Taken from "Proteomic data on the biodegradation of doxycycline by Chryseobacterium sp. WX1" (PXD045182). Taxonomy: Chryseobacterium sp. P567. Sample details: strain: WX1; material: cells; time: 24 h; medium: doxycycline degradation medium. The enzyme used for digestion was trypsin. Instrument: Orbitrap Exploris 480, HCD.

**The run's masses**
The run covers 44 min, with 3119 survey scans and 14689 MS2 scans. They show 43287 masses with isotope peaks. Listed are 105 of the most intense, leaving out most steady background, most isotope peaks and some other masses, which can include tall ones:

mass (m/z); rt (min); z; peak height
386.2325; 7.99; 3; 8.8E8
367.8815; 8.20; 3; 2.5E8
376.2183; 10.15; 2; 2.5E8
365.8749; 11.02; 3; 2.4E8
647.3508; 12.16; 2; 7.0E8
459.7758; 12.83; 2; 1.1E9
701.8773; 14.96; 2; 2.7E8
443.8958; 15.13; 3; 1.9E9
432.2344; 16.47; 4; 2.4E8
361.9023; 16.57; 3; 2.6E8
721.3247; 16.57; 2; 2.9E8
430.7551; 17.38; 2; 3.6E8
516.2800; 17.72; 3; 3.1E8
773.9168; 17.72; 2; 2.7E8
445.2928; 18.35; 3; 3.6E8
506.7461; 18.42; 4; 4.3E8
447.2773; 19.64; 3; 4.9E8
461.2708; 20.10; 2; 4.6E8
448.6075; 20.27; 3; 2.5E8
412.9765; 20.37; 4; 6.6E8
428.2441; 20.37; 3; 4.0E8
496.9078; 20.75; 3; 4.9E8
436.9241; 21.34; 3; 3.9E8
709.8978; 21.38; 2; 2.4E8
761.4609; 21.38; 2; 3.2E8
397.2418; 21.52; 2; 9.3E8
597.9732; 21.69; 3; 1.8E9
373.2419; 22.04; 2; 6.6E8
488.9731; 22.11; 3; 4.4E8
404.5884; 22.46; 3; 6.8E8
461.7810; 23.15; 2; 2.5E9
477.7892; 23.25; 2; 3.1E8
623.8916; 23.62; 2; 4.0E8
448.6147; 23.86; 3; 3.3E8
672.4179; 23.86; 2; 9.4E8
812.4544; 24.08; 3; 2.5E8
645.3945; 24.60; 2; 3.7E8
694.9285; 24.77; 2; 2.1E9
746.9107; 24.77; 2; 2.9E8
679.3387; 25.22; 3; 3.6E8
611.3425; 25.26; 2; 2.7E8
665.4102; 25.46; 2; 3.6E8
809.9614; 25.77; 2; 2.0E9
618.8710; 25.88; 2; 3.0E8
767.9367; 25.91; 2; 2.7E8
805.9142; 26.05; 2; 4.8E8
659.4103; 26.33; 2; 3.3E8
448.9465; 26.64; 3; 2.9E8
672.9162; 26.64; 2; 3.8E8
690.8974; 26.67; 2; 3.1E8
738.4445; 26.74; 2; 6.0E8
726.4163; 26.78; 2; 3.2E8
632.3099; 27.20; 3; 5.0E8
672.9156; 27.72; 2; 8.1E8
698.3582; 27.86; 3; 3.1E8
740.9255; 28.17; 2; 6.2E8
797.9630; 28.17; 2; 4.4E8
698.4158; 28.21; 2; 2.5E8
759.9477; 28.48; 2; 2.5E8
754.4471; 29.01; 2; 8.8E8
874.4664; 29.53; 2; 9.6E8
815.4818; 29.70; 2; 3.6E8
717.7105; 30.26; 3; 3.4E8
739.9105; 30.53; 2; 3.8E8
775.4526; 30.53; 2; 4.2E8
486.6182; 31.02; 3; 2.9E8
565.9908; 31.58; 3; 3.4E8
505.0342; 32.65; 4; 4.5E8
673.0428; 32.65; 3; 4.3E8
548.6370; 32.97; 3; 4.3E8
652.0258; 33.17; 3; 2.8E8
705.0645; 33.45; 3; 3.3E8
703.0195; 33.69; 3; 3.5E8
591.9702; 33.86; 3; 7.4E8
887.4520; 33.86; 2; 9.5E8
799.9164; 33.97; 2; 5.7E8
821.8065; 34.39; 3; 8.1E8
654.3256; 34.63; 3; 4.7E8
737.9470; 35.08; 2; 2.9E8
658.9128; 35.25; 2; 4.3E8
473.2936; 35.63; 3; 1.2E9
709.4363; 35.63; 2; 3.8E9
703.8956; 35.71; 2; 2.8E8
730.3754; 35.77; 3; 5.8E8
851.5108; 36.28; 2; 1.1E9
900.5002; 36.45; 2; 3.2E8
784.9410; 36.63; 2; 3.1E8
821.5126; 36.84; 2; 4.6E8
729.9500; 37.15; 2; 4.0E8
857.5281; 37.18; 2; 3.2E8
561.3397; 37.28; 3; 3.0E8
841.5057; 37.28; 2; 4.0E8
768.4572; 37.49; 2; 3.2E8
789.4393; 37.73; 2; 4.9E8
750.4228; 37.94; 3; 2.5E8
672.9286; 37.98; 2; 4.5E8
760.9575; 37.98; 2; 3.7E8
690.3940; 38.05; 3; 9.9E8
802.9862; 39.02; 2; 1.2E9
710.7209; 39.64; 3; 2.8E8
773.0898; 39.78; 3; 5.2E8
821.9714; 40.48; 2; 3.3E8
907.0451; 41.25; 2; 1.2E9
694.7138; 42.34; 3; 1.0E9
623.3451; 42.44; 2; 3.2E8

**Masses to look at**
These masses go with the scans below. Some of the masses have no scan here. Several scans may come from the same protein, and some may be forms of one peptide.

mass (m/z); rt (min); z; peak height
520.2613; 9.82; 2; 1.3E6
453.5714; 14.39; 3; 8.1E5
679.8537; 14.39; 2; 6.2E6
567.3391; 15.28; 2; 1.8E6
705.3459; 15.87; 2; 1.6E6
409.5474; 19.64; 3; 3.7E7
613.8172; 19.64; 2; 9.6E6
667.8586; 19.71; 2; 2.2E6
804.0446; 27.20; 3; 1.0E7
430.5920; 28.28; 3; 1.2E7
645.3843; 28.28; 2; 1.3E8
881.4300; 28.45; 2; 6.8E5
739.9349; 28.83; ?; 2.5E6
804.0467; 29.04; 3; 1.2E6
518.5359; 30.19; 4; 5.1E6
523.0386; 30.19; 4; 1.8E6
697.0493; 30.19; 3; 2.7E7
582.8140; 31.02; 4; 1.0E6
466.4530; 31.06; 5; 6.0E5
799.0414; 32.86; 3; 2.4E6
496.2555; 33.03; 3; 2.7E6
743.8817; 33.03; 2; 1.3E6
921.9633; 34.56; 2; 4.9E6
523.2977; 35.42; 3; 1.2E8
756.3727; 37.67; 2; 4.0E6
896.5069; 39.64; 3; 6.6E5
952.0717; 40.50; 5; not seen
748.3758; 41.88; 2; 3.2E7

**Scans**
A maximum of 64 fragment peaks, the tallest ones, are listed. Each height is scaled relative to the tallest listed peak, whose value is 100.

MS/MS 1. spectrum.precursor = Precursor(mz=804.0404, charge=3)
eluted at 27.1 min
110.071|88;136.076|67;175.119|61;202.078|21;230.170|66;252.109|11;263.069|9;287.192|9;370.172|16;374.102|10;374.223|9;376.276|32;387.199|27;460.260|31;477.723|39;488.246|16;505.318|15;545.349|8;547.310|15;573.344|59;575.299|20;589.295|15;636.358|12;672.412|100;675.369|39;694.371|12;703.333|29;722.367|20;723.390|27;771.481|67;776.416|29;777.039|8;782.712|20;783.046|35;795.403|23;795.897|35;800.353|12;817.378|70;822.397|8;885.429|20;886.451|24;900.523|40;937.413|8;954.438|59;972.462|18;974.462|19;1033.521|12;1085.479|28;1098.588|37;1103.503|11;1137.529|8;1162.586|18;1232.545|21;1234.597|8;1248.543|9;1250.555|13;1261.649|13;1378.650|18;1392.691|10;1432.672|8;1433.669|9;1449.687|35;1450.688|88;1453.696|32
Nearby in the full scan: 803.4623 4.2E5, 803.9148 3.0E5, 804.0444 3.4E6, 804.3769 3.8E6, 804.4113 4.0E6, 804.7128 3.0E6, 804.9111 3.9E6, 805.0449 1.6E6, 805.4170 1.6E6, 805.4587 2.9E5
Annotation: 110.071 [immonium H], 136.076 [immonium Y], 175.119 [y1], 230.170 [cleaved tag], 252.109 [int HN], 263.069 [int M[+15.9949]D], 370.172 [y3-NH3], 387.199 [y3], 460.260 [b2], 477.723 [y8^2], 488.246 [y4], 545.349 [a3], 573.344 [b3], 589.295 [y5], 672.412 [b4], 703.333 [y6], 771.481 [b5], 782.712 [precursor-CH4SO^3], 783.046 [precursor-CH4SO^3 iso1], 800.353 [y7-NH3], 817.378 [y7], 900.523 [b6], 937.413 [y8-NH3], 954.438 [y8], 1085.479 [y9], 1098.588 [b8-CH4SO], 1162.586 [b8], 1248.543 [y10], 1261.649 [b9-CH4SO], 1392.691 [b10-CH4SO]
Call: [+229.1629]-TEIVVEM[+15.9949]DYMHNNTTPDR - fairly confident, 90%

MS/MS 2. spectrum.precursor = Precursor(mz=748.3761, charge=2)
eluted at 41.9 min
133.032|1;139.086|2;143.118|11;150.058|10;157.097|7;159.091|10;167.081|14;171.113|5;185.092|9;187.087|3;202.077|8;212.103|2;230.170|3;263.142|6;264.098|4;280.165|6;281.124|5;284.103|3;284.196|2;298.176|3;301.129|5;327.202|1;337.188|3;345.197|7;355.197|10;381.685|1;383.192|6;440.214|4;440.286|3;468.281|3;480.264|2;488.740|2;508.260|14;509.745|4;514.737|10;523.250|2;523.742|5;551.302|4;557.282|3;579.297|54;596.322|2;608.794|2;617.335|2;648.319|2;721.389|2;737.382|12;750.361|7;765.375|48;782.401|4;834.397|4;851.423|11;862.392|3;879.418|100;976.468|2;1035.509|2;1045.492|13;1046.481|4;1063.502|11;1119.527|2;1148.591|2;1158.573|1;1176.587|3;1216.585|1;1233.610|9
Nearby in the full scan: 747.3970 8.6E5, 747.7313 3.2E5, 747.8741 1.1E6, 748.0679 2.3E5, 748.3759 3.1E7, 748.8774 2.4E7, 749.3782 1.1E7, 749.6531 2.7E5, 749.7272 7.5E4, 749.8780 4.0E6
Annotation: 143.118 [int LG-CO], 150.058 [y1], 157.097 [int PS-CO], 159.091 [immonium W], 167.081 [int PS-H2O], 171.113 [int LG], 185.092 [int PS], 212.103 [int NP], 230.170 [cleaved tag], 263.142 [y2], 280.165 [int PSL-H2O], 284.196 [int LGI], 298.176 [int PSL], 301.129 [int WN], 345.197 [b1], 355.197 [int PSLG], 468.281 [int PSLGI], 480.264 [a2], 508.260 [b2], 551.302 [a3], 579.297 [b3], 617.335 [y6], 737.382 [a4], 765.375 [b4], 851.423 [a5], 862.392 [b5-NH3], 879.418 [b5], 976.468 [b6], 1035.509 [a7], 1045.492 [b7-H2O], 1046.481 [b7-NH3], 1063.502 [b7], 1148.591 [a8], 1158.573 [b8-H2O], 1176.587 [b8], 1216.585 [b9-NH3], 1233.610 [b9]
Call: [+229.1629]-DYAWNPSLGIM - confident, 99%

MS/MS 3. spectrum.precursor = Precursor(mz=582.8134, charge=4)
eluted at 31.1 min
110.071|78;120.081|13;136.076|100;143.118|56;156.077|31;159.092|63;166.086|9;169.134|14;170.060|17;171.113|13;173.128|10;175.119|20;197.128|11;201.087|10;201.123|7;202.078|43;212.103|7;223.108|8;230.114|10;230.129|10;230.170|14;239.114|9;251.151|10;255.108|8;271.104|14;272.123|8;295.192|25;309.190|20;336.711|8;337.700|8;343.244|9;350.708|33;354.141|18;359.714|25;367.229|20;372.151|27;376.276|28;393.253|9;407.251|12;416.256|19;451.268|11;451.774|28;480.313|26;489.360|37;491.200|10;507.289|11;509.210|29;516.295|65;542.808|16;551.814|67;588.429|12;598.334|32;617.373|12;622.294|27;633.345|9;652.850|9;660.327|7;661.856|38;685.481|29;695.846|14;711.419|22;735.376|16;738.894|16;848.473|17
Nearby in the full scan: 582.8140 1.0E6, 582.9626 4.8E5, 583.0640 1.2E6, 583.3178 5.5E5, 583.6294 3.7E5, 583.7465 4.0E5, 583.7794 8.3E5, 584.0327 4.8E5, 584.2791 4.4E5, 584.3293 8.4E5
Annotation: 110.071 [immonium H], 136.076 [immonium Y], 156.077 [y1], 173.128 [int TV-CO], 201.087 [int AE], 201.123 [int TV], 212.103 [int GAT-H2O], 230.114 [int GAT], 230.170 [cleaved tag], 239.114 [int HT], 251.151 [int IH], 255.108 [y4^2], 271.104 [y2], 272.123 [int AEA], 309.190 [b3^2], 350.708 [b4-H2O^2], 354.141 [y3-H2O], 359.714 [b4^2], 367.229 [b1], 372.151 [y3], 407.251 [b5-H2O^2], 416.256 [b5^2], 451.774 [b6^2], 480.313 [b2], 491.200 [y4-H2O], 507.289 [b7-H2O^2], 509.210 [y4], 516.295 [b7^2], 542.808 [b8-H2O^2], 551.814 [b8^2], 617.373 [b3], 622.294 [y5], 633.345 [b9^2], 652.850 [b10-H2O^2], 661.856 [b10^2], 735.376 [y6], 738.894 [b12-H2O^2]
Call: [+229.1629]-HIHTLAEAYGATVILHTDH - confident, 99%

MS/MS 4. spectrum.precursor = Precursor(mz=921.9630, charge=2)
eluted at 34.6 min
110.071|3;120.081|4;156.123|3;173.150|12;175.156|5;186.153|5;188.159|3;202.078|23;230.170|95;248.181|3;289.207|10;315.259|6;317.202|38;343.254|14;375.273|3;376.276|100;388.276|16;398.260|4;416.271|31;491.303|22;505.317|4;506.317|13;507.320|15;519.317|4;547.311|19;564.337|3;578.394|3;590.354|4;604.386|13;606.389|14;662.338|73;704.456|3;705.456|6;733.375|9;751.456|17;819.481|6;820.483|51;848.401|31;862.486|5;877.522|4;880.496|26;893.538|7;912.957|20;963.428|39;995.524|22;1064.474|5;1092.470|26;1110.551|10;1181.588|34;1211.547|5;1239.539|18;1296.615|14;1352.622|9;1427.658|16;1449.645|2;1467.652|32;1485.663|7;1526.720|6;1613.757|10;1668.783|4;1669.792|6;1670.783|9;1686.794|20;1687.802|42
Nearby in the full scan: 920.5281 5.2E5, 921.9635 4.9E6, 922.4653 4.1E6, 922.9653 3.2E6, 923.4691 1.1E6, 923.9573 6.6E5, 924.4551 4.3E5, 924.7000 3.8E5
Annotation: 120.081 [immonium F], 230.170 [cleaved tag], 289.207 [a1], 317.202 [b1], 376.276 [y1], 388.276 [a2], 398.260 [b2-H2O], 416.271 [b2], 491.303 [y2], 519.317 [a3], 547.311 [b3], 604.386 [y3], 662.338 [b4], 733.375 [b5], 751.456 [y4], 848.401 [b6], 862.486 [y5-H2O], 880.496 [y5], 912.957 [precursor-H2O^2], 963.428 [b7], 995.524 [y6], 1064.474 [a8], 1092.470 [b8], 1110.551 [y7], 1181.588 [y8], 1211.547 [a9], 1239.539 [b9], 1296.615 [y9], 1352.622 [b10], 1427.658 [y10], 1449.645 [b11-H2O], 1467.652 [b11], 1526.720 [y11]
Call: [+229.1629]-SVMDADDEFLDK[+229.1629] - confident, 99%

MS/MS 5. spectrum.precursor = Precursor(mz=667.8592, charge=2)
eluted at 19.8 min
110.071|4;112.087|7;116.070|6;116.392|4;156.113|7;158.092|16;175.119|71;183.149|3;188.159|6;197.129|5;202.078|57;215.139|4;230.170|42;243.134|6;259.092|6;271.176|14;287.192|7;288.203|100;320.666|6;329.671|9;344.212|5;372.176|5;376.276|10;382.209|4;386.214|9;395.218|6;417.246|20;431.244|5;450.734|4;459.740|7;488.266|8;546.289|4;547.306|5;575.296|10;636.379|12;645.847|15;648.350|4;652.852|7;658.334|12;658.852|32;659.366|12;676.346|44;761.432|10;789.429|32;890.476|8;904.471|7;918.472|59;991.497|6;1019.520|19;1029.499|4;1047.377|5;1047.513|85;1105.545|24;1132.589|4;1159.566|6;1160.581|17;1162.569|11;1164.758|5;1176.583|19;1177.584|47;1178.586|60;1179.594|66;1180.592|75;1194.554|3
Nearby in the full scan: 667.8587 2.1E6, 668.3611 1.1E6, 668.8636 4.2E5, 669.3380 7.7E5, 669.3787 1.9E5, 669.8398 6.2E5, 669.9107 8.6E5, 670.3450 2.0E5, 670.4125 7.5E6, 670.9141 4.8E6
Annotation: 112.087 [immonium R-NH3], 158.092 [y1-NH3], 175.119 [y1], 197.129 [int TL-H2O], 215.139 [int TL], 230.170 [cleaved tag], 243.134 [int LE], 259.092 [int EE], 271.176 [y2-NH3], 287.192 [b1], 288.203 [y2], 344.212 [b2], 372.176 [int LEE], 417.246 [y3], 431.244 [b3], 488.266 [b4], 546.289 [y4], 547.306 [a5], 575.296 [b5], 648.350 [a6], 658.334 [b6-H2O], 658.852 [precursor-H2O^2], 659.366 [y5], 676.346 [b6], 761.432 [a7], 789.429 [b7], 890.476 [a8], 904.471 [y8], 918.472 [b8], 991.497 [y9], 1019.520 [a9], 1029.499 [b9-H2O], 1047.513 [b9]
Call: [+229.1629]-GGSGSTLEEIR - confident, 99%

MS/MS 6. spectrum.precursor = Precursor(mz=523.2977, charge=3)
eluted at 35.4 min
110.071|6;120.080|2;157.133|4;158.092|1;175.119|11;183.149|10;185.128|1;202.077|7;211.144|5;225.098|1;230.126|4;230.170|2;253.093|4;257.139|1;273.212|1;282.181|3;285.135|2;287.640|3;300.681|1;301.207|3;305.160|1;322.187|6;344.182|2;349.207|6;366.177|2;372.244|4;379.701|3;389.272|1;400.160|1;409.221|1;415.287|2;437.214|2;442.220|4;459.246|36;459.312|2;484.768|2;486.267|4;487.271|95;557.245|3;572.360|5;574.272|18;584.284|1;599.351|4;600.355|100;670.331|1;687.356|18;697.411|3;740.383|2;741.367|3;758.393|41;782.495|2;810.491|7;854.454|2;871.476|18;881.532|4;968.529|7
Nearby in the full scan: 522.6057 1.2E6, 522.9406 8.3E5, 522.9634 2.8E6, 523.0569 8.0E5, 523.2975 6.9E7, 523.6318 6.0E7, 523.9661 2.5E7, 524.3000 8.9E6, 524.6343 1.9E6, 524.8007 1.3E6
Annotation: 110.071 [immonium H], 120.080 [immonium F], 157.133 [int LA-CO], 158.092 [y1-NH3], 175.119 [y1], 183.149 [int LP-CO], 185.128 [int LA], 211.144 [int LP], 225.098 [int DH-CO], 230.126 [y3^2], 230.170 [cleaved tag], 253.093 [int DH], 257.139 [int HF-CO], 273.212 [a1], 282.181 [int PLA], 285.135 [int HF], 287.640 [y4^2], 301.207 [b1], 305.160 [y2-NH3], 322.187 [y2], 344.182 [y5^2], 366.177 [int IDH], 372.244 [b2], 379.701 [y6^2], 400.160 [int DHF], 437.214 [int AIDH], 442.220 [y3-NH3], 459.246 [y3], 484.768 [y8^2], 487.271 [b3], 557.245 [y4-NH3], 572.360 [a4], 574.272 [y4], 600.355 [b4], 670.331 [y5-NH3], 687.356 [y5], 697.411 [b5], 740.383 [y6-H2O], 741.367 [y6-NH3], 758.393 [y6], 782.495 [a6], 810.491 [b6], 854.454 [y7-NH3], 871.476 [y7], 881.532 [b7], 968.529 [y8]
Call: [+229.1629]-AADLPLAIDHFR - tentative, 50%; or [+229.1629]-AADIPLAIDHFR - tentative, 50%
These differ only by I and L, which have the same mass.

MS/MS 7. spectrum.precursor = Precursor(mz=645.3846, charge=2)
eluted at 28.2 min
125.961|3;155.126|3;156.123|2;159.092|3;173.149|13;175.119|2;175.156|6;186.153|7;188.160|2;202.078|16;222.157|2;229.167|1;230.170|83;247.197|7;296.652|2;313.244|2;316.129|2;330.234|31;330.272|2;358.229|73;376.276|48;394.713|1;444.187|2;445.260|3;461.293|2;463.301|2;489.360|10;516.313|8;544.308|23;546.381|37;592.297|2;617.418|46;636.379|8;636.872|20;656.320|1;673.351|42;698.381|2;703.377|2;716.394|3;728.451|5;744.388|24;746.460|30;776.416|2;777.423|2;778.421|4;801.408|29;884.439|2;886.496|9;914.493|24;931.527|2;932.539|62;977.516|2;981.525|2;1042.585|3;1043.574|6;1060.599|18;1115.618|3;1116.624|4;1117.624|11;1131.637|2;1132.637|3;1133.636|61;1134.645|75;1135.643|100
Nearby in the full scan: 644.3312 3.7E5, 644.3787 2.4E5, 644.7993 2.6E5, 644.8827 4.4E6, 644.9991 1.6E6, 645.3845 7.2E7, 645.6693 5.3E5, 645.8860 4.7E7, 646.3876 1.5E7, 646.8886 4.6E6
Annotation: 159.092 [immonium W], 230.170 [cleaved tag], 316.129 [int WE], 330.234 [a1], 358.229 [b1], 376.276 [y1], 444.187 [int WEAG], 489.360 [y2], 516.313 [a2], 544.308 [b2], 546.381 [y3], 617.418 [y4], 636.379 [precursor-H2O^2], 636.872 [precursor-NH3^2], 656.320 [b3-NH3], 673.351 [b3], 716.394 [a4], 728.451 [y5-H2O], 744.388 [b4], 746.460 [y5], 801.408 [b5], 886.496 [a6], 914.493 [b6], 932.539 [y6]
Call: [+229.1629]-QWEAGIK[+229.1629] - confident, 99%

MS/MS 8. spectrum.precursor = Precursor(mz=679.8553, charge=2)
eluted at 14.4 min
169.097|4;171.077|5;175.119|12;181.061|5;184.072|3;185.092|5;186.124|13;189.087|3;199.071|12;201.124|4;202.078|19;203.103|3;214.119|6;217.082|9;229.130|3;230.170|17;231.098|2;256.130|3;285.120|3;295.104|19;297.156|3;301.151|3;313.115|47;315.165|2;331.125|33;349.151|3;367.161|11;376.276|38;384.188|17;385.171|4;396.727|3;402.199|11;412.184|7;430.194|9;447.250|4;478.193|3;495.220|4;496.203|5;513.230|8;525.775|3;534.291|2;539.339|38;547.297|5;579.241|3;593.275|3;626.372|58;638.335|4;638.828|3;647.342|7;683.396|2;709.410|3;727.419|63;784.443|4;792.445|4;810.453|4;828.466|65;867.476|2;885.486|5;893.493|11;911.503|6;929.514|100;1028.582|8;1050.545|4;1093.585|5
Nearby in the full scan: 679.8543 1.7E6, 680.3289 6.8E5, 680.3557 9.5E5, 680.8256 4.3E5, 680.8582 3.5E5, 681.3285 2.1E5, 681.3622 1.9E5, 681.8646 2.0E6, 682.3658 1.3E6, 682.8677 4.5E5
Annotation: 185.092 [int TT-H2O], 186.124 [int NV-CO], 189.087 [a2], 199.071 [b2-H2O], 201.124 [int VT], 203.103 [int TT], 214.119 [int NV], 217.082 [b2], 230.170 [cleaved tag], 297.156 [int NVT-H2O], 301.151 [int SNV], 313.115 [b3-H2O], 315.165 [int NVT], 331.125 [b3], 376.276 [y1], 402.199 [a4], 412.184 [b4-H2O], 430.194 [b4], 513.230 [b5-H2O], 539.339 [y2], 626.372 [y3], 709.410 [y4-H2O], 727.419 [y4], 810.453 [y5-H2O], 828.466 [y5], 911.503 [y6-H2O], 929.514 [y6], 1028.582 [y7]
Call: ESNVTTTSYK[+229.1629] - confident, 99%

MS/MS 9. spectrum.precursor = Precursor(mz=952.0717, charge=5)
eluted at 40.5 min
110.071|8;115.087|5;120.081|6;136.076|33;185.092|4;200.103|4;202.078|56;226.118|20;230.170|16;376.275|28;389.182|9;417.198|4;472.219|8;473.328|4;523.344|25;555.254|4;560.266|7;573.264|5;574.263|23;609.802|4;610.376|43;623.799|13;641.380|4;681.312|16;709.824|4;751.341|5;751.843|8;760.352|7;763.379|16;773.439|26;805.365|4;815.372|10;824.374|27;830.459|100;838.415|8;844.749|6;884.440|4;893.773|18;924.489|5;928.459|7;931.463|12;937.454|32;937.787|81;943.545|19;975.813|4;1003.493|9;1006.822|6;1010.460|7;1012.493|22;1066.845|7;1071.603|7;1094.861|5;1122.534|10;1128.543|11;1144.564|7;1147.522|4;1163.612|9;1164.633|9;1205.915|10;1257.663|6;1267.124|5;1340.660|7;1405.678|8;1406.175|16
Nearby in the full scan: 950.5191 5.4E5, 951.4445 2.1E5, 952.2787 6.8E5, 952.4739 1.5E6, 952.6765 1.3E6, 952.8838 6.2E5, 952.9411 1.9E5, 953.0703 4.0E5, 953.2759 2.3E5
Annotation: 110.071 [immonium H], 120.081 [immonium F], 136.076 [immonium Y], 200.103 [int AQ], 226.118 [int QP], 230.170 [cleaved tag], 376.275 [y1], 389.182 [int PQY], 417.198 [int TTVD], 523.344 [y2], 574.263 [b8^2], 610.376 [y3], 623.799 [b9^2], 641.380 [int PGEK[+229.1629]], 681.312 [b10^2], 709.824 [b11^2], 751.341 [b12-H2O^2], 751.843 [b12-H2O^2 iso1], 760.352 [b12^2], 763.379 [b17^3], 773.439 [y4], 815.372 [b13-H2O^2], 824.374 [b13^2], 830.459 [y5], 838.415 [b5], 844.749 [b19^3], 893.773 [b20^3], 937.454 [b21^3], 937.787 [b21^3 iso1], 943.545 [y6], 1010.460 [b7], 1012.493 [b23^3], 1066.845 [b24^3], 1071.603 [y7], 1144.564 [b17^2], 1147.522 [b8], 1257.663 [y9], 1405.678 [b21^2], 1406.175 [b21^2 iso1]
Call: [+229.1629]-YTNTEN[+0.9840]GHVN[+0.9840]GTQPGEK[+229.1629]PFFMPQYTTVDAQIGYSFK[+229.1629] - fairly confident, 95%

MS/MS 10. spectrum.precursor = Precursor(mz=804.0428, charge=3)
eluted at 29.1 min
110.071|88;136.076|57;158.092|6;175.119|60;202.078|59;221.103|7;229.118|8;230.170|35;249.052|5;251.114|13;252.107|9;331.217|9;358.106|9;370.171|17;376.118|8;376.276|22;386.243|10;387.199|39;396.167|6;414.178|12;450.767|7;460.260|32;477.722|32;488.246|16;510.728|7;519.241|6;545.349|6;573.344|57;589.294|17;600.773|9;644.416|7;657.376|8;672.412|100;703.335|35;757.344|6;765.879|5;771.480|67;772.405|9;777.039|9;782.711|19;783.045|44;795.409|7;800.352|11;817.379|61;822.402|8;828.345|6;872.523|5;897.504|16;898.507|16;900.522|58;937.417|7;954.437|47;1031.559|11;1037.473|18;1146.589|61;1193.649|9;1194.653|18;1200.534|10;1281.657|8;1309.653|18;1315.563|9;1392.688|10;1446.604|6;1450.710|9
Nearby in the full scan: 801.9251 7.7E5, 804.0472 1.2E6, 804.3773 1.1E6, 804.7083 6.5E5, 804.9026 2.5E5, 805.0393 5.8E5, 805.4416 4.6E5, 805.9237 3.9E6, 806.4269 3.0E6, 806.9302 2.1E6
Same precursor as scan 1, but 2 min later. A modification may sit on another residue here, which would move the fragments between the two sites. Shared peaks include scan 1's y1, y3, y4, y5, y6, y7, y8 and y8^2.
Annotation: 110.071 [immonium H], 136.076 [immonium Y], 158.092 [y1-NH3], 175.119 [y1], 229.118 [int VE], 230.170 [cleaved tag], 252.107 [int HN], 331.217 [b1], 358.106 [int EMD-H2O], 370.171 [y3-NH3], 376.118 [int EMD], 387.199 [y3], 460.260 [b2], 477.722 [y8^2], 488.246 [y4], 545.349 [a3], 573.344 [b3], 589.294 [y5], 644.416 [a4], 672.412 [b4], 703.335 [y6], 771.480 [b5], 782.711 [precursor-CH4SO^3], 783.045 [precursor-CH4SO^3 iso1], 800.352 [y7-NH3], 817.379 [y7], 872.523 [a6], 900.522 [b6], 937.417 [y8-NH3], 954.437 [y8], 1031.559 [b7], 1037.473 [y9-CH4SO], 1146.589 [b8], 1200.534 [y10-CH4SO], 1281.657 [a9], 1309.653 [b9], 1315.563 [y11-CH4SO], 1392.688 [b10-CH4SO], 1446.604 [y12-CH4SO]
Call: [+229.1629]-TEIVVEMDYM[+15.9949]HNNTTPDR - confident, 99%

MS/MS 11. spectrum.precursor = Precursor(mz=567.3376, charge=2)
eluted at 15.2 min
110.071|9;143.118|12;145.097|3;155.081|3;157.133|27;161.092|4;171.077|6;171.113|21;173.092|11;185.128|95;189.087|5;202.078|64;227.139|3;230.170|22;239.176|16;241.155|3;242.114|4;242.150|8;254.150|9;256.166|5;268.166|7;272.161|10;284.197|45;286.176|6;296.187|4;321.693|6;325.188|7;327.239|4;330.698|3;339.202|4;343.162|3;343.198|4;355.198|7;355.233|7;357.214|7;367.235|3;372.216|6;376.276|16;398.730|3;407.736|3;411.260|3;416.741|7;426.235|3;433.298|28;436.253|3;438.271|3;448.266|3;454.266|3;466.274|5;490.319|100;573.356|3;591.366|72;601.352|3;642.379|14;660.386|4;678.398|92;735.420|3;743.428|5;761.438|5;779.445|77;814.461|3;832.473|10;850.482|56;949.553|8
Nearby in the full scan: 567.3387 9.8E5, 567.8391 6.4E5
Annotation: 143.118 [int AV-CO], 145.097 [int AT-CO], 155.081 [int AT-H2O], 157.133 [a2], 161.092 [int TS-CO], 171.077 [int TS-H2O], 171.113 [int AV], 173.092 [int AT], 185.128 [b2], 189.087 [int TS], 230.170 [cleaved tag], 242.150 [int AVA], 254.150 [int VAT-H2O], 272.161 [int VAT], 284.197 [b3], 327.239 [a4], 330.698 [y5-H2O^2], 343.198 [int AVAT], 355.233 [b4], 376.276 [y1], 416.741 [y7-H2O^2], 433.298 [y2], 438.271 [b5-H2O], 466.274 [y8-H2O^2], 490.319 [y3], 573.356 [y4-H2O], 591.366 [y4], 660.386 [y5-H2O], 678.398 [y5], 761.438 [y6-H2O], 779.445 [y6], 832.473 [y7-H2O], 850.482 [y7], 949.553 [y8]
Call: LAVATSTGGK[+229.1629] - confident, 99%

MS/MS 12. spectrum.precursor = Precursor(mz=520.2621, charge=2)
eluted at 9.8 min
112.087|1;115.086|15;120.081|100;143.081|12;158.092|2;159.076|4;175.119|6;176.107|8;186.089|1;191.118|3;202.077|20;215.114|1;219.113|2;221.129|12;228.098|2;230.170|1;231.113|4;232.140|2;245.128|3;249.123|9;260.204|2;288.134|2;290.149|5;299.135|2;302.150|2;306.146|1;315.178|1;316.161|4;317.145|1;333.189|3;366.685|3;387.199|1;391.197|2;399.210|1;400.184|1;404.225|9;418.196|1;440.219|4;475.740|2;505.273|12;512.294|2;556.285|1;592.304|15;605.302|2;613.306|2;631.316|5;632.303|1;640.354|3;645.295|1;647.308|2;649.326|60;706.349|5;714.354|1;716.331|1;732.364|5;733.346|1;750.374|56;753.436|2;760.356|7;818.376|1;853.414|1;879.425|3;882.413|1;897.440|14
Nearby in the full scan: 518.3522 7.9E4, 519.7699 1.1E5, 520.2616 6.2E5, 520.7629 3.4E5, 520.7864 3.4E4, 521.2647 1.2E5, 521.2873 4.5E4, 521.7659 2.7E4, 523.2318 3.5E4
Annotation: 112.087 [immonium R-NH3], 115.086 [a2], 120.081 [immonium F], 143.081 [b2], 158.092 [y1-NH3], 159.076 [int TG], 175.119 [y1], 191.118 [int AF-CO], 215.114 [y2-NH3], 219.113 [int AF], 221.129 [int FT-CO], 231.113 [int FT-H2O], 232.140 [y2], 249.123 [int FT], 288.134 [int FTG-H2O], 290.149 [b3], 306.146 [int FTG], 315.178 [y3-H2O], 316.161 [y3-NH3], 317.145 [int GSTA], 333.189 [y3], 366.685 [y8-H2O^2], 387.199 [y4-NH3], 391.197 [b4], 404.225 [y4], 440.219 [y9-H2O^2], 475.740 [y10-H2O^2], 505.273 [y5], 592.304 [y6], 631.316 [y7-H2O], 632.303 [y7-NH3], 649.326 [y7], 732.364 [y8-H2O], 733.346 [y8-NH3], 750.374 [y8], 879.425 [y9-H2O], 897.440 [y9]
Call: AAFTGSTATGR - confident, 99%

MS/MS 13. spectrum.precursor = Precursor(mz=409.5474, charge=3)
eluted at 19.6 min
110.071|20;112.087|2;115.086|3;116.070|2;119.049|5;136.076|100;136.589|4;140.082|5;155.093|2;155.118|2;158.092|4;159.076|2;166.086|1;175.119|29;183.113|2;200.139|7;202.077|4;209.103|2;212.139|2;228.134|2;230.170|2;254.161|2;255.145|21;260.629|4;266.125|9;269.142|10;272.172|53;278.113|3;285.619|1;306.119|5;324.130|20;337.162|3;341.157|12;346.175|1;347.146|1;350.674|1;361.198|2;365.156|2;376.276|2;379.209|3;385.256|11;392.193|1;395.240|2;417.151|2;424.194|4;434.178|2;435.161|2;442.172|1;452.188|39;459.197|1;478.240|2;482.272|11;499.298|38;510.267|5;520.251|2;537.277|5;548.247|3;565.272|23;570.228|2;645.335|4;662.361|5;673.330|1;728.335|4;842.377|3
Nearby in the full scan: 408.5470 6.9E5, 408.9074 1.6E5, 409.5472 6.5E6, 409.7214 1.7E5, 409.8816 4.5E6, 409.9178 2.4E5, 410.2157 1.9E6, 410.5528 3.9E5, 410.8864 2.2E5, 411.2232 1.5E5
Annotation: 110.071 [immonium H], 112.087 [immonium R-NH3], 136.076 [immonium Y], 136.589 [y2^2], 158.092 [y1-NH3], 159.076 [a2], 175.119 [y1], 200.139 [int NI-CO], 209.103 [int AH], 228.134 [int NI], 254.161 [y2-H2O], 255.145 [y2-NH3], 266.125 [int HQ], 272.172 [y2], 278.113 [int YN], 306.119 [b3-H2O], 324.130 [b3], 337.162 [int AHQ], 379.209 [int HQL], 385.256 [y3], 424.194 [a4], 434.178 [b4-H2O], 435.161 [b4-NH3], 452.188 [b4], 482.272 [y4-NH3], 499.298 [y4], 537.277 [a5], 548.247 [b5-NH3], 565.272 [b5], 645.335 [y5-NH3], 662.361 [y5], 728.335 [b6], 842.377 [b7]
Call: DAHQLYNIPR - confident, 99%

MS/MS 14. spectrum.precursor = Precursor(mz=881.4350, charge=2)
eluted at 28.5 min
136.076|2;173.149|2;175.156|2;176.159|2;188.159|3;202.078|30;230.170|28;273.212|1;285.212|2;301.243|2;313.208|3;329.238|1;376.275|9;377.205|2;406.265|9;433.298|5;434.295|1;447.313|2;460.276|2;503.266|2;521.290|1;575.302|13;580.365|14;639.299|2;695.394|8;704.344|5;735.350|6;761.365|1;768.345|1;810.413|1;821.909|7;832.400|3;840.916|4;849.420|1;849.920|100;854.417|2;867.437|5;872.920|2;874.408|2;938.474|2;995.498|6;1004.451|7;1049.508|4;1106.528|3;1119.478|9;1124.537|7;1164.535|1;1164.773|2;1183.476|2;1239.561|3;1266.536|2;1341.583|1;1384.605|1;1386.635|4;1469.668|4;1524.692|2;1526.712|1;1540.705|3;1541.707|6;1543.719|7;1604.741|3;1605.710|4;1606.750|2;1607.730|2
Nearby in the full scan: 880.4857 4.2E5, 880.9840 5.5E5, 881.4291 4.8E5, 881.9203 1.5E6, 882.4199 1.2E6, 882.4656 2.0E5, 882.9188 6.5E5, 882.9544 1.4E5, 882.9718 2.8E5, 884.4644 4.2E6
Annotation: 230.170 [cleaved tag], 376.275 [y1], 433.298 [y2], 580.365 [y3], 695.394 [y4], 810.413 [y5], 849.420 [y6-H2O], 867.437 [y6], 938.474 [y7], 995.498 [y8], 1106.528 [y9-H2O], 1124.537 [y9]
Call: [+229.1629]-MFEEGAGDDFGK[+229.1629] selected as M+1 - confident, 99%

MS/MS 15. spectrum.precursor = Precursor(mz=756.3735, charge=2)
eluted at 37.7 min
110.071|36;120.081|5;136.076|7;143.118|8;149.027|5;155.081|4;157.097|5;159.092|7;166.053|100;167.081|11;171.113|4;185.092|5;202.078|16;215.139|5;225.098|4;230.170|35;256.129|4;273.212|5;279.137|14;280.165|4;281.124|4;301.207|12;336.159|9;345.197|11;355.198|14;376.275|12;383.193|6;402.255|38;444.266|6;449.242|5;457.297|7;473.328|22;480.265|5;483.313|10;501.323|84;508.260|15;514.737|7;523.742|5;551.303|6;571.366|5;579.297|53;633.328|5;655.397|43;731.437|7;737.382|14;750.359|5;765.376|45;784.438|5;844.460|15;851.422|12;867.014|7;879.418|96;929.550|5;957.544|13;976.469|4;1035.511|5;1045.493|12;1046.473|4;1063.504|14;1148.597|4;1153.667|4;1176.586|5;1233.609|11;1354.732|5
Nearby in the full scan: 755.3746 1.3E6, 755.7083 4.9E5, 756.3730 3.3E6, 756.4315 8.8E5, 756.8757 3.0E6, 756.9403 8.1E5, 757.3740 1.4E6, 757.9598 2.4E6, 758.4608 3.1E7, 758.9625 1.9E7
Compared with scan 2, the neutral mass is about 15.99 Da heavier. Shared peaks include scan 2's b2, b3, b4, b5, b6, b7, b8 and b9. Moved by the same mass: that scan's y1 to 166.053, y2 to 279.137, y6 to 633.328.
Annotation: 136.076 [immonium Y], 143.118 [int LG-CO], 157.097 [int PS-CO], 159.092 [immonium W], 166.053 [y1], 167.081 [int PS-H2O], 171.113 [int LG], 185.092 [int PS], 215.139 [y2-CH4SO], 230.170 [cleaved tag], 279.137 [y2], 336.159 [y3], 345.197 [b1], 355.198 [int PSLG], 449.242 [y4], 480.265 [a2], 508.260 [b2], 551.303 [a3], 579.297 [b3], 633.328 [y6], 737.382 [a4], 765.376 [b4], 851.422 [a5], 879.418 [b5], 976.469 [b6], 1035.511 [a7], 1045.493 [b7-H2O], 1046.473 [b7-NH3], 1063.504 [b7], 1148.597 [a8], 1176.586 [b8], 1233.609 [b9]
Call: [+229.1629]-DYAWNPSLGIM[+15.9949] - confident, 99%

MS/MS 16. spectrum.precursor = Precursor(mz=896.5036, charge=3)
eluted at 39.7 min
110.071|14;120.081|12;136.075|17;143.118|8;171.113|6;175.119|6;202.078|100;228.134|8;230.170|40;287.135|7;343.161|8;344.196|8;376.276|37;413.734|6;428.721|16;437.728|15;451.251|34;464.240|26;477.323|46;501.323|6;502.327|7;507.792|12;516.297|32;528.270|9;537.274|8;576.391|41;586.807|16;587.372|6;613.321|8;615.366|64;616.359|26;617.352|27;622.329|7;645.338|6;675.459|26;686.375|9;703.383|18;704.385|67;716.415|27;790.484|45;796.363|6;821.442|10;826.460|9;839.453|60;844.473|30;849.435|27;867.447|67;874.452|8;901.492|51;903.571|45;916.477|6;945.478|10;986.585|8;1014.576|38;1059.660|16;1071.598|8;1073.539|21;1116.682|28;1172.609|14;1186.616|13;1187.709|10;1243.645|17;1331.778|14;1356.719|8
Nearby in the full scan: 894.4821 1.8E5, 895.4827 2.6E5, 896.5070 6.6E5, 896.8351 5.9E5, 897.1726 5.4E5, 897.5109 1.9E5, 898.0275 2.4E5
Annotation: 143.118 [int AV-CO], 171.113 [int AV], 228.134 [int GIG], 230.170 [cleaved tag], 287.135 [int TQG], 343.161 [int GIGD], 376.276 [y1], 477.323 [y2], 516.297 [b4], 576.391 [y3], 587.372 [a5], 615.366 [b5], 675.459 [y4], 716.415 [b6], 790.484 [y5], 826.460 [b7-H2O], 844.473 [b7], 901.492 [b8], 903.571 [y6], 986.585 [a9], 1014.576 [b9], 1059.660 [y8], 1071.598 [b10], 1116.682 [y9], 1186.616 [b11], 1187.709 [y10], 1243.645 [b12], 1331.778 [y12], 1356.719 [b13]
Call: [+229.1629]-GSAAVTQGIGDGLGSAGGVIN[+0.9840]VVTK[+229.1629] - confident, 99%

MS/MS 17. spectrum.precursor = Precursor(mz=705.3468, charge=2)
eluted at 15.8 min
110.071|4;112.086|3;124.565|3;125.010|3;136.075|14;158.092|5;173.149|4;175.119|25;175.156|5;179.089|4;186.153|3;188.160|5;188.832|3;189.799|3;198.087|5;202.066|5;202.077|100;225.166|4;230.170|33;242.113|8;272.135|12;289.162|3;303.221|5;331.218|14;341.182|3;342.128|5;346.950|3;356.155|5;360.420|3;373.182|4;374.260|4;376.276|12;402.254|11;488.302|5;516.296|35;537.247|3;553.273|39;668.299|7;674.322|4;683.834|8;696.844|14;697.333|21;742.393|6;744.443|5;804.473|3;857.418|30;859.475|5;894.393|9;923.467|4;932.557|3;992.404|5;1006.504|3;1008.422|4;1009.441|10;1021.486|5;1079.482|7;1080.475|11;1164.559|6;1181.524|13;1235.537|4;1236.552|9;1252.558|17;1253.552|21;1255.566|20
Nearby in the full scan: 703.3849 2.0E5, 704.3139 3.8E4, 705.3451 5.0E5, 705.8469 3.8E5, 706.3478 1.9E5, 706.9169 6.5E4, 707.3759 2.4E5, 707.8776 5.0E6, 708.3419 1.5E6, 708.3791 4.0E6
Annotation: 112.086 [immonium R-NH3], 136.075 [immonium Y], 158.092 [y1-NH3], 175.119 [y1], 230.170 [cleaved tag], 272.135 [y2-NH3], 289.162 [y2], 303.221 [a1], 331.218 [b1], 342.128 [int PED], 373.182 [y3-NH3], 374.260 [a2], 402.254 [b2], 488.302 [a3], 516.296 [b3], 553.273 [y4], 668.299 [y5], 742.393 [b5], 857.418 [b6], 894.393 [y7], 1079.482 [y9]
Call: [+229.1629]-TANPEDYTNR - confident, 99%

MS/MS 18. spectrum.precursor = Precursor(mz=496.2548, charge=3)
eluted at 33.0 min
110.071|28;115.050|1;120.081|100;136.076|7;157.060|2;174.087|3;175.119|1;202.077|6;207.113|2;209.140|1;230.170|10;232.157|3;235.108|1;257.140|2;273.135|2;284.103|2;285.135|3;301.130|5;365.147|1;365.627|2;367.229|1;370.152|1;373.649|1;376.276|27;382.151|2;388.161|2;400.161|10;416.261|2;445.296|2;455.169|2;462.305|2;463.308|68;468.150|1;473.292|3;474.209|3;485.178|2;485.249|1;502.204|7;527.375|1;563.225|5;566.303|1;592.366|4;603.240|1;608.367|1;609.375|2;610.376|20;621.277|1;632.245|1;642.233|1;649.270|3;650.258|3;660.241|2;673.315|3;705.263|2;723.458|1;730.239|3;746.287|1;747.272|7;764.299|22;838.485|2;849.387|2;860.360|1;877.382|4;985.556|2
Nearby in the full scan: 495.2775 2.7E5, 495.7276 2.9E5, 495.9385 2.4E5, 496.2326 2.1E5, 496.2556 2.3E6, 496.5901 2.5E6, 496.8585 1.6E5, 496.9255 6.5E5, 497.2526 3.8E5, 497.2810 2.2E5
Annotation: 110.071 [immonium H], 120.081 [immonium F], 136.076 [immonium Y], 174.087 [a2], 207.113 [int FS-CO], 230.170 [cleaved tag], 232.157 [y2^2], 235.108 [int FS], 257.140 [int HF-CO], 273.135 [int YH-CO], 285.135 [int HF], 301.130 [int YH], 365.147 [b3], 370.152 [int SYH-H2O], 373.649 [b6-H2O^2], 376.276 [y1], 388.161 [int SYH], 400.161 [int HFD], 445.296 [y2-H2O], 463.308 [y2], 474.209 [a4], 485.178 [b4-NH3], 502.204 [b4], 563.225 [int YHFD], 592.366 [y3-H2O], 610.376 [y3], 621.277 [a5], 632.245 [b5-NH3], 649.270 [b5], 723.458 [y4], 746.287 [b6-H2O], 747.272 [b6-NH3], 764.299 [b6], 838.485 [y5], 849.387 [a7], 860.360 [b7-NH3], 877.382 [b7], 985.556 [y6]
Call: NSYHFDIFSK[+229.1629] - confident, 99%

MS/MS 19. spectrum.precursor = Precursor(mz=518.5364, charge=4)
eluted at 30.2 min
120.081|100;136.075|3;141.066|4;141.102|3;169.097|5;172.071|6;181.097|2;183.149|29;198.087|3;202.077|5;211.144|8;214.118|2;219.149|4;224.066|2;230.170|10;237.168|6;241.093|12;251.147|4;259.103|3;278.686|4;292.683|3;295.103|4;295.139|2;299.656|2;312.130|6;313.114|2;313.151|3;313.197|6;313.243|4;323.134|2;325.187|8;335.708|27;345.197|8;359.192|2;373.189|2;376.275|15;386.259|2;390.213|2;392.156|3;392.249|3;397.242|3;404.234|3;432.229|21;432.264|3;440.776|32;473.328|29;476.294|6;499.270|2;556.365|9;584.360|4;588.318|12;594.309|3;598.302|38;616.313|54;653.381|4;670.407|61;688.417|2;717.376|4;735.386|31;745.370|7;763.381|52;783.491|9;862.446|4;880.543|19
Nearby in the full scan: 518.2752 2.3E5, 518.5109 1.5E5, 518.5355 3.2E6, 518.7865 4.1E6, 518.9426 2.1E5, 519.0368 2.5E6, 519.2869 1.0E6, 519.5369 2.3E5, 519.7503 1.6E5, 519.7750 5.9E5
Annotation: 120.081 [immonium F], 141.102 [int AP-CO], 169.097 [int AP], 172.071 [int NG], 181.097 [int T[-18.0106]P], 183.149 [int PI-CO], 198.087 [int NT[-18.0106]], 211.144 [int PI], 214.118 [int VN], 230.170 [cleaved tag], 237.168 [y2^2], 241.093 [int NGS-H2O], 259.103 [int NGS], 278.686 [y3^2], 295.139 [int NT[-18.0106]P], 313.151 [int GSAP], 325.187 [int PIN], 335.708 [y4^2], 345.197 [b1], 376.275 [y1], 392.249 [y5^2], 404.234 [a2], 432.229 [b2], 432.264 [y6-NH3^2], 440.776 [y6^2], 473.328 [y2], 476.294 [y7^2], 556.365 [y3], 588.318 [a4], 598.302 [b4-H2O], 616.313 [b4], 653.381 [y4-NH3], 670.407 [y4], 735.386 [a5], 745.370 [b5-H2O], 763.381 [b5], 783.491 [y5], 862.446 [b6], 880.543 [y6]
Call: [+229.1629]-DSPSFVNGSAPINT[-18.0106]PK[+229.1629] - fairly confident, 90%

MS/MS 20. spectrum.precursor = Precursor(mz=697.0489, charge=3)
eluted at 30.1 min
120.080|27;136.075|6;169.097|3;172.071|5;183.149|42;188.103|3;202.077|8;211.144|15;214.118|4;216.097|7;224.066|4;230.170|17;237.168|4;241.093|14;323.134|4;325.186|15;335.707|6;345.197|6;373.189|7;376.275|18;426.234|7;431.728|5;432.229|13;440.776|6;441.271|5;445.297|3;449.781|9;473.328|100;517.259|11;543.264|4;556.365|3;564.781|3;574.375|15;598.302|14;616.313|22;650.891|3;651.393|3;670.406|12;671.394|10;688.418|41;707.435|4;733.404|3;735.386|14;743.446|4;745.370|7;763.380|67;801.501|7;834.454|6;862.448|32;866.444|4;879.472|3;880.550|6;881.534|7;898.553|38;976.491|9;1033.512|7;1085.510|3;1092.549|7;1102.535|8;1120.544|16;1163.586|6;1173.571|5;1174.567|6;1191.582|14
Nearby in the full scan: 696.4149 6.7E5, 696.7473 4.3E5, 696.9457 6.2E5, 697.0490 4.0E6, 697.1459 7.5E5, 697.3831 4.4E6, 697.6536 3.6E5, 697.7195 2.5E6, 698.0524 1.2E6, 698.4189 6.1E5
Against scan 19, the neutral mass is about 18.01 Da heavier. The peaks in common include that scan's b1, b2, b4, b5, b6, y1, y2 and y2^2. Shifted by that mass, divided by the ion's charge: that scan's y3 to 574.375, y4 to 688.418, y5 to 801.501, y6 to 898.553, y6^2 to 449.781.
Annotation: 120.080 [immonium F], 169.097 [int AP], 172.071 [int NG], 183.149 [int PI-CO], 188.103 [int NT-CO], 211.144 [int PI], 214.118 [int VN], 216.097 [int NT], 230.170 [cleaved tag], 237.168 [y2^2], 325.186 [int PIN], 335.707 [y4-H2O^2], 345.197 [b1], 376.275 [y1], 426.234 [int PINT], 432.229 [b2], 440.776 [y6-H2O^2], 441.271 [y6-NH3^2], 449.781 [y6^2], 473.328 [y2], 556.365 [y3-H2O], 574.375 [y3], 598.302 [b4-H2O], 616.313 [b4], 670.406 [y4-H2O], 671.394 [y4-NH3], 688.418 [y4], 735.386 [a5], 745.370 [b5-H2O], 763.380 [b5], 801.501 [y5], 834.454 [a6], 862.448 [b6], 880.550 [y6-H2O], 881.534 [y6-NH3], 898.553 [y6], 976.491 [b7], 1033.512 [b8], 1092.549 [a9], 1102.535 [b9-H2O], 1120.544 [b9], 1163.586 [a10], 1173.571 [b10-H2O], 1174.567 [b10-H2O iso1], 1191.582 [b10]
Call: [+229.1629]-DSPSFVNGSAPINTPK[+229.1629] - confident, 99%

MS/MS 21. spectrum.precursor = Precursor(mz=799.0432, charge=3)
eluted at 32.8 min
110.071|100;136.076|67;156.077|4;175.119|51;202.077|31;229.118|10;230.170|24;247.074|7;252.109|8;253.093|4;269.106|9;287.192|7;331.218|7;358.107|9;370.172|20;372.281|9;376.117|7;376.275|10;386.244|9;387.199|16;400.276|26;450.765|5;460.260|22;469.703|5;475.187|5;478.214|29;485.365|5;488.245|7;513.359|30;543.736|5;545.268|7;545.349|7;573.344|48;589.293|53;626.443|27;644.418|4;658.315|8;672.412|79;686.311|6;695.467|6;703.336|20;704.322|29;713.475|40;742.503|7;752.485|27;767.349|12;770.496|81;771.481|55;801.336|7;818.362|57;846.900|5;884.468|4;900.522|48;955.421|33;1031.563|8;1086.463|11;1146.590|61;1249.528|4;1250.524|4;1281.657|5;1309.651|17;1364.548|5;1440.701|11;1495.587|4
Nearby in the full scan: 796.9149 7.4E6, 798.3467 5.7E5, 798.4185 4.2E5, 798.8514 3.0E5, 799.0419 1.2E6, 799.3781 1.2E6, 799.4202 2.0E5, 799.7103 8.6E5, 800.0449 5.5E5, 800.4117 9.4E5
Relative to scan 1, this peptide measures about 14.99 Da lighter. Shared peaks include scan 1's b3, b4, b5, b6, y1, y3, y4 and y5.
Annotation: 110.071 [immonium H], 136.076 [immonium Y], 175.119 [y1], 229.118 [int VE], 230.170 [cleaved tag], 247.074 [int MD], 252.109 [int HN], 269.106 [int MH], 331.218 [b1], 358.107 [int EMD-H2O], 370.172 [y3-NH3], 376.117 [int EMD], 387.199 [y3], 460.260 [b2], 469.703 [y8-NH3^2], 475.187 [int VEMD], 478.214 [y8^2], 488.245 [y4], 543.736 [y9^2], 545.349 [a3], 573.344 [b3], 589.293 [y5], 644.418 [a4], 672.412 [b4], 686.311 [y6-H2O], 704.322 [y6], 771.481 [b5], 801.336 [y7-NH3], 818.362 [y7], 900.522 [b6], 955.421 [y8], 1031.563 [b7], 1086.463 [y9], 1146.590 [b8], 1249.528 [y10], 1250.524 [y10 iso1], 1281.657 [a9], 1309.651 [b9], 1364.548 [y11], 1440.701 [b10], 1495.587 [y12]
Call: [+229.1629]-TEIVVEMDYMHNN[+0.9840]TTPDR - tentative, 50%; or [+229.1629]-TEIVVEMDYMHN[+0.9840]NTTPDR - tentative, 50%
The fragments leave the site open.

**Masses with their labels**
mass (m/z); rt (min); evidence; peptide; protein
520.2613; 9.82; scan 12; AAFTGSTATGR; Aldehyde dehydrogenase (A0A411DJ84)
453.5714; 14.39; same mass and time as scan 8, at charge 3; ESNVTTTSYK[+229.1629]; TonB-dependent siderophore receptor (A0A411DNI3)
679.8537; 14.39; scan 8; ESNVTTTSYK[+229.1629]; TonB-dependent siderophore receptor (A0A411DNI3)
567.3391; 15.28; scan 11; LAVATSTGGK[+229.1629]; Isoaspartyl peptidase (A0A411DQJ3)
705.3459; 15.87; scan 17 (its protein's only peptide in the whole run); [+229.1629]-TANPEDYTNR; Magnesium chelatase (A0AAD0YPE6) (rests on one peptide)
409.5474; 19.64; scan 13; DAHQLYNIPR; Aldehyde dehydrogenase (A0A411DJ84)
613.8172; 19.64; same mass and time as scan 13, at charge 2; DAHQLYNIPR; Aldehyde dehydrogenase (A0A411DJ84)
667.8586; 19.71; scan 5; [+229.1629]-GGSGSTLEEIR; fbaA
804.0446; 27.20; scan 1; [+229.1629]-TEIVVEM[+15.9949]DYMHNNTTPDR; TonB-dependent siderophore receptor (A0A411DNI3)
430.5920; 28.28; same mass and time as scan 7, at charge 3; [+229.1629]-QWEAGIK[+229.1629]; TonB-dependent siderophore receptor (A0A411DNI3)
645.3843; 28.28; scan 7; [+229.1629]-QWEAGIK[+229.1629]; TonB-dependent siderophore receptor (A0A411DNI3)
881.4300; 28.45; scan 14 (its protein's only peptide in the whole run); [+229.1629]-MFEEGAGDDFGK[+229.1629] selected as M+1; a variant or close relative of Glucose-1-phosphate adenylyltransferase (A0A411DL60) (rests on one peptide)
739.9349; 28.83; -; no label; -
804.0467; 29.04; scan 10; [+229.1629]-TEIVVEMDYM[+15.9949]HNNTTPDR; TonB-dependent siderophore receptor (A0A411DNI3)
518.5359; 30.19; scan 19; [+229.1629]-DSPSFVNGSAPINT[-18.0106]PK[+229.1629]; TonB-dependent siderophore receptor (A0A411DNI3)
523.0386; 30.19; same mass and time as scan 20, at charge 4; [+229.1629]-DSPSFVNGSAPINTPK[+229.1629]; TonB-dependent siderophore receptor (A0A411DNI3)
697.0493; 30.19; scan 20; [+229.1629]-DSPSFVNGSAPINTPK[+229.1629]; TonB-dependent siderophore receptor (A0A411DNI3)
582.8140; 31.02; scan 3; [+229.1629]-HIHTLAEAYGATVILHTDH; fbaA
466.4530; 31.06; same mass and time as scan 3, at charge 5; [+229.1629]-HIHTLAEAYGATVILHTDH; fbaA
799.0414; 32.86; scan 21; [+229.1629]-TEIVVEMDYMHNN[+0.9840]TTPDR (site uncertain); TonB-dependent siderophore receptor (A0A411DNI3)
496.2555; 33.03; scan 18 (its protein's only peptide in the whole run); NSYHFDIFSK[+229.1629]; Glucose-1-phosphate adenylyltransferase (A0A411DL60) (rests on one peptide)
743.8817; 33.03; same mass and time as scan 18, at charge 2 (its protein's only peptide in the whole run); NSYHFDIFSK[+229.1629]; Glucose-1-phosphate adenylyltransferase (A0A411DL60) (rests on one peptide)
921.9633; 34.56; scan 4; [+229.1629]-SVMDADDEFLDK[+229.1629]; Aldehyde dehydrogenase (A0A411DJ84)
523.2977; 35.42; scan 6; [+229.1629]-AADLPLAIDHFR (I or L uncertain); Aldehyde dehydrogenase (A0A411DJ84)
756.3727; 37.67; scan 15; [+229.1629]-DYAWNPSLGIM[+15.9949]; TonB-dependent siderophore receptor (A0A411DNI3)
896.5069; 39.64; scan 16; [+229.1629]-GSAAVTQGIGDGLGSAGGVIN[+0.9840]VVTK[+229.1629]; TonB-dependent siderophore receptor (A0A411DNI3)
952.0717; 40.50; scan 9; [+229.1629]-YTNTEN[+0.9840]GHVN[+0.9840]GTQPGEK[+229.1629]PFFMPQYTTVDAQIGYSFK[+229.1629]; TonB-dependent siderophore receptor (A0A411DNI3)
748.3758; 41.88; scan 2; [+229.1629]-DYAWNPSLGIM; TonB-dependent siderophore receptor (A0A411DNI3)

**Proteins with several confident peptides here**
- Scans 1, 2, 7, 8, 9, 10, 15, 16, 19, 20 and 21: 7 peptides of TonB-dependent siderophore receptor (EU348_12360, A0A411DNI3, Chryseobacterium indologenes). These scans cover residues 145-169, 242-259, 381-390, 461-471, 510-516, 590-605 and 645-680 of its 723 residues.
- Scans 3 and 5: 2 peptides of Fructose-bisphosphate aldolase (fbaA, A0A411DRX4, Chryseobacterium indologenes). These scans cover residues 89-107 and 262-272 of its 356 residues.
- Scans 4, 6, 12 and 13: 4 peptides of Aldehyde dehydrogenase (EU348_04185, A0A411DJ84, Chryseobacterium indologenes). These scans cover residues 118-129, 239-249, 277-288 and 441-450 of its 509 residues.
- Scans 14 and 18: 2 peptides of Glucose-1-phosphate adenylyltransferase (EU348_07535, A0A411DL60, Chryseobacterium indologenes) or of its close relatives.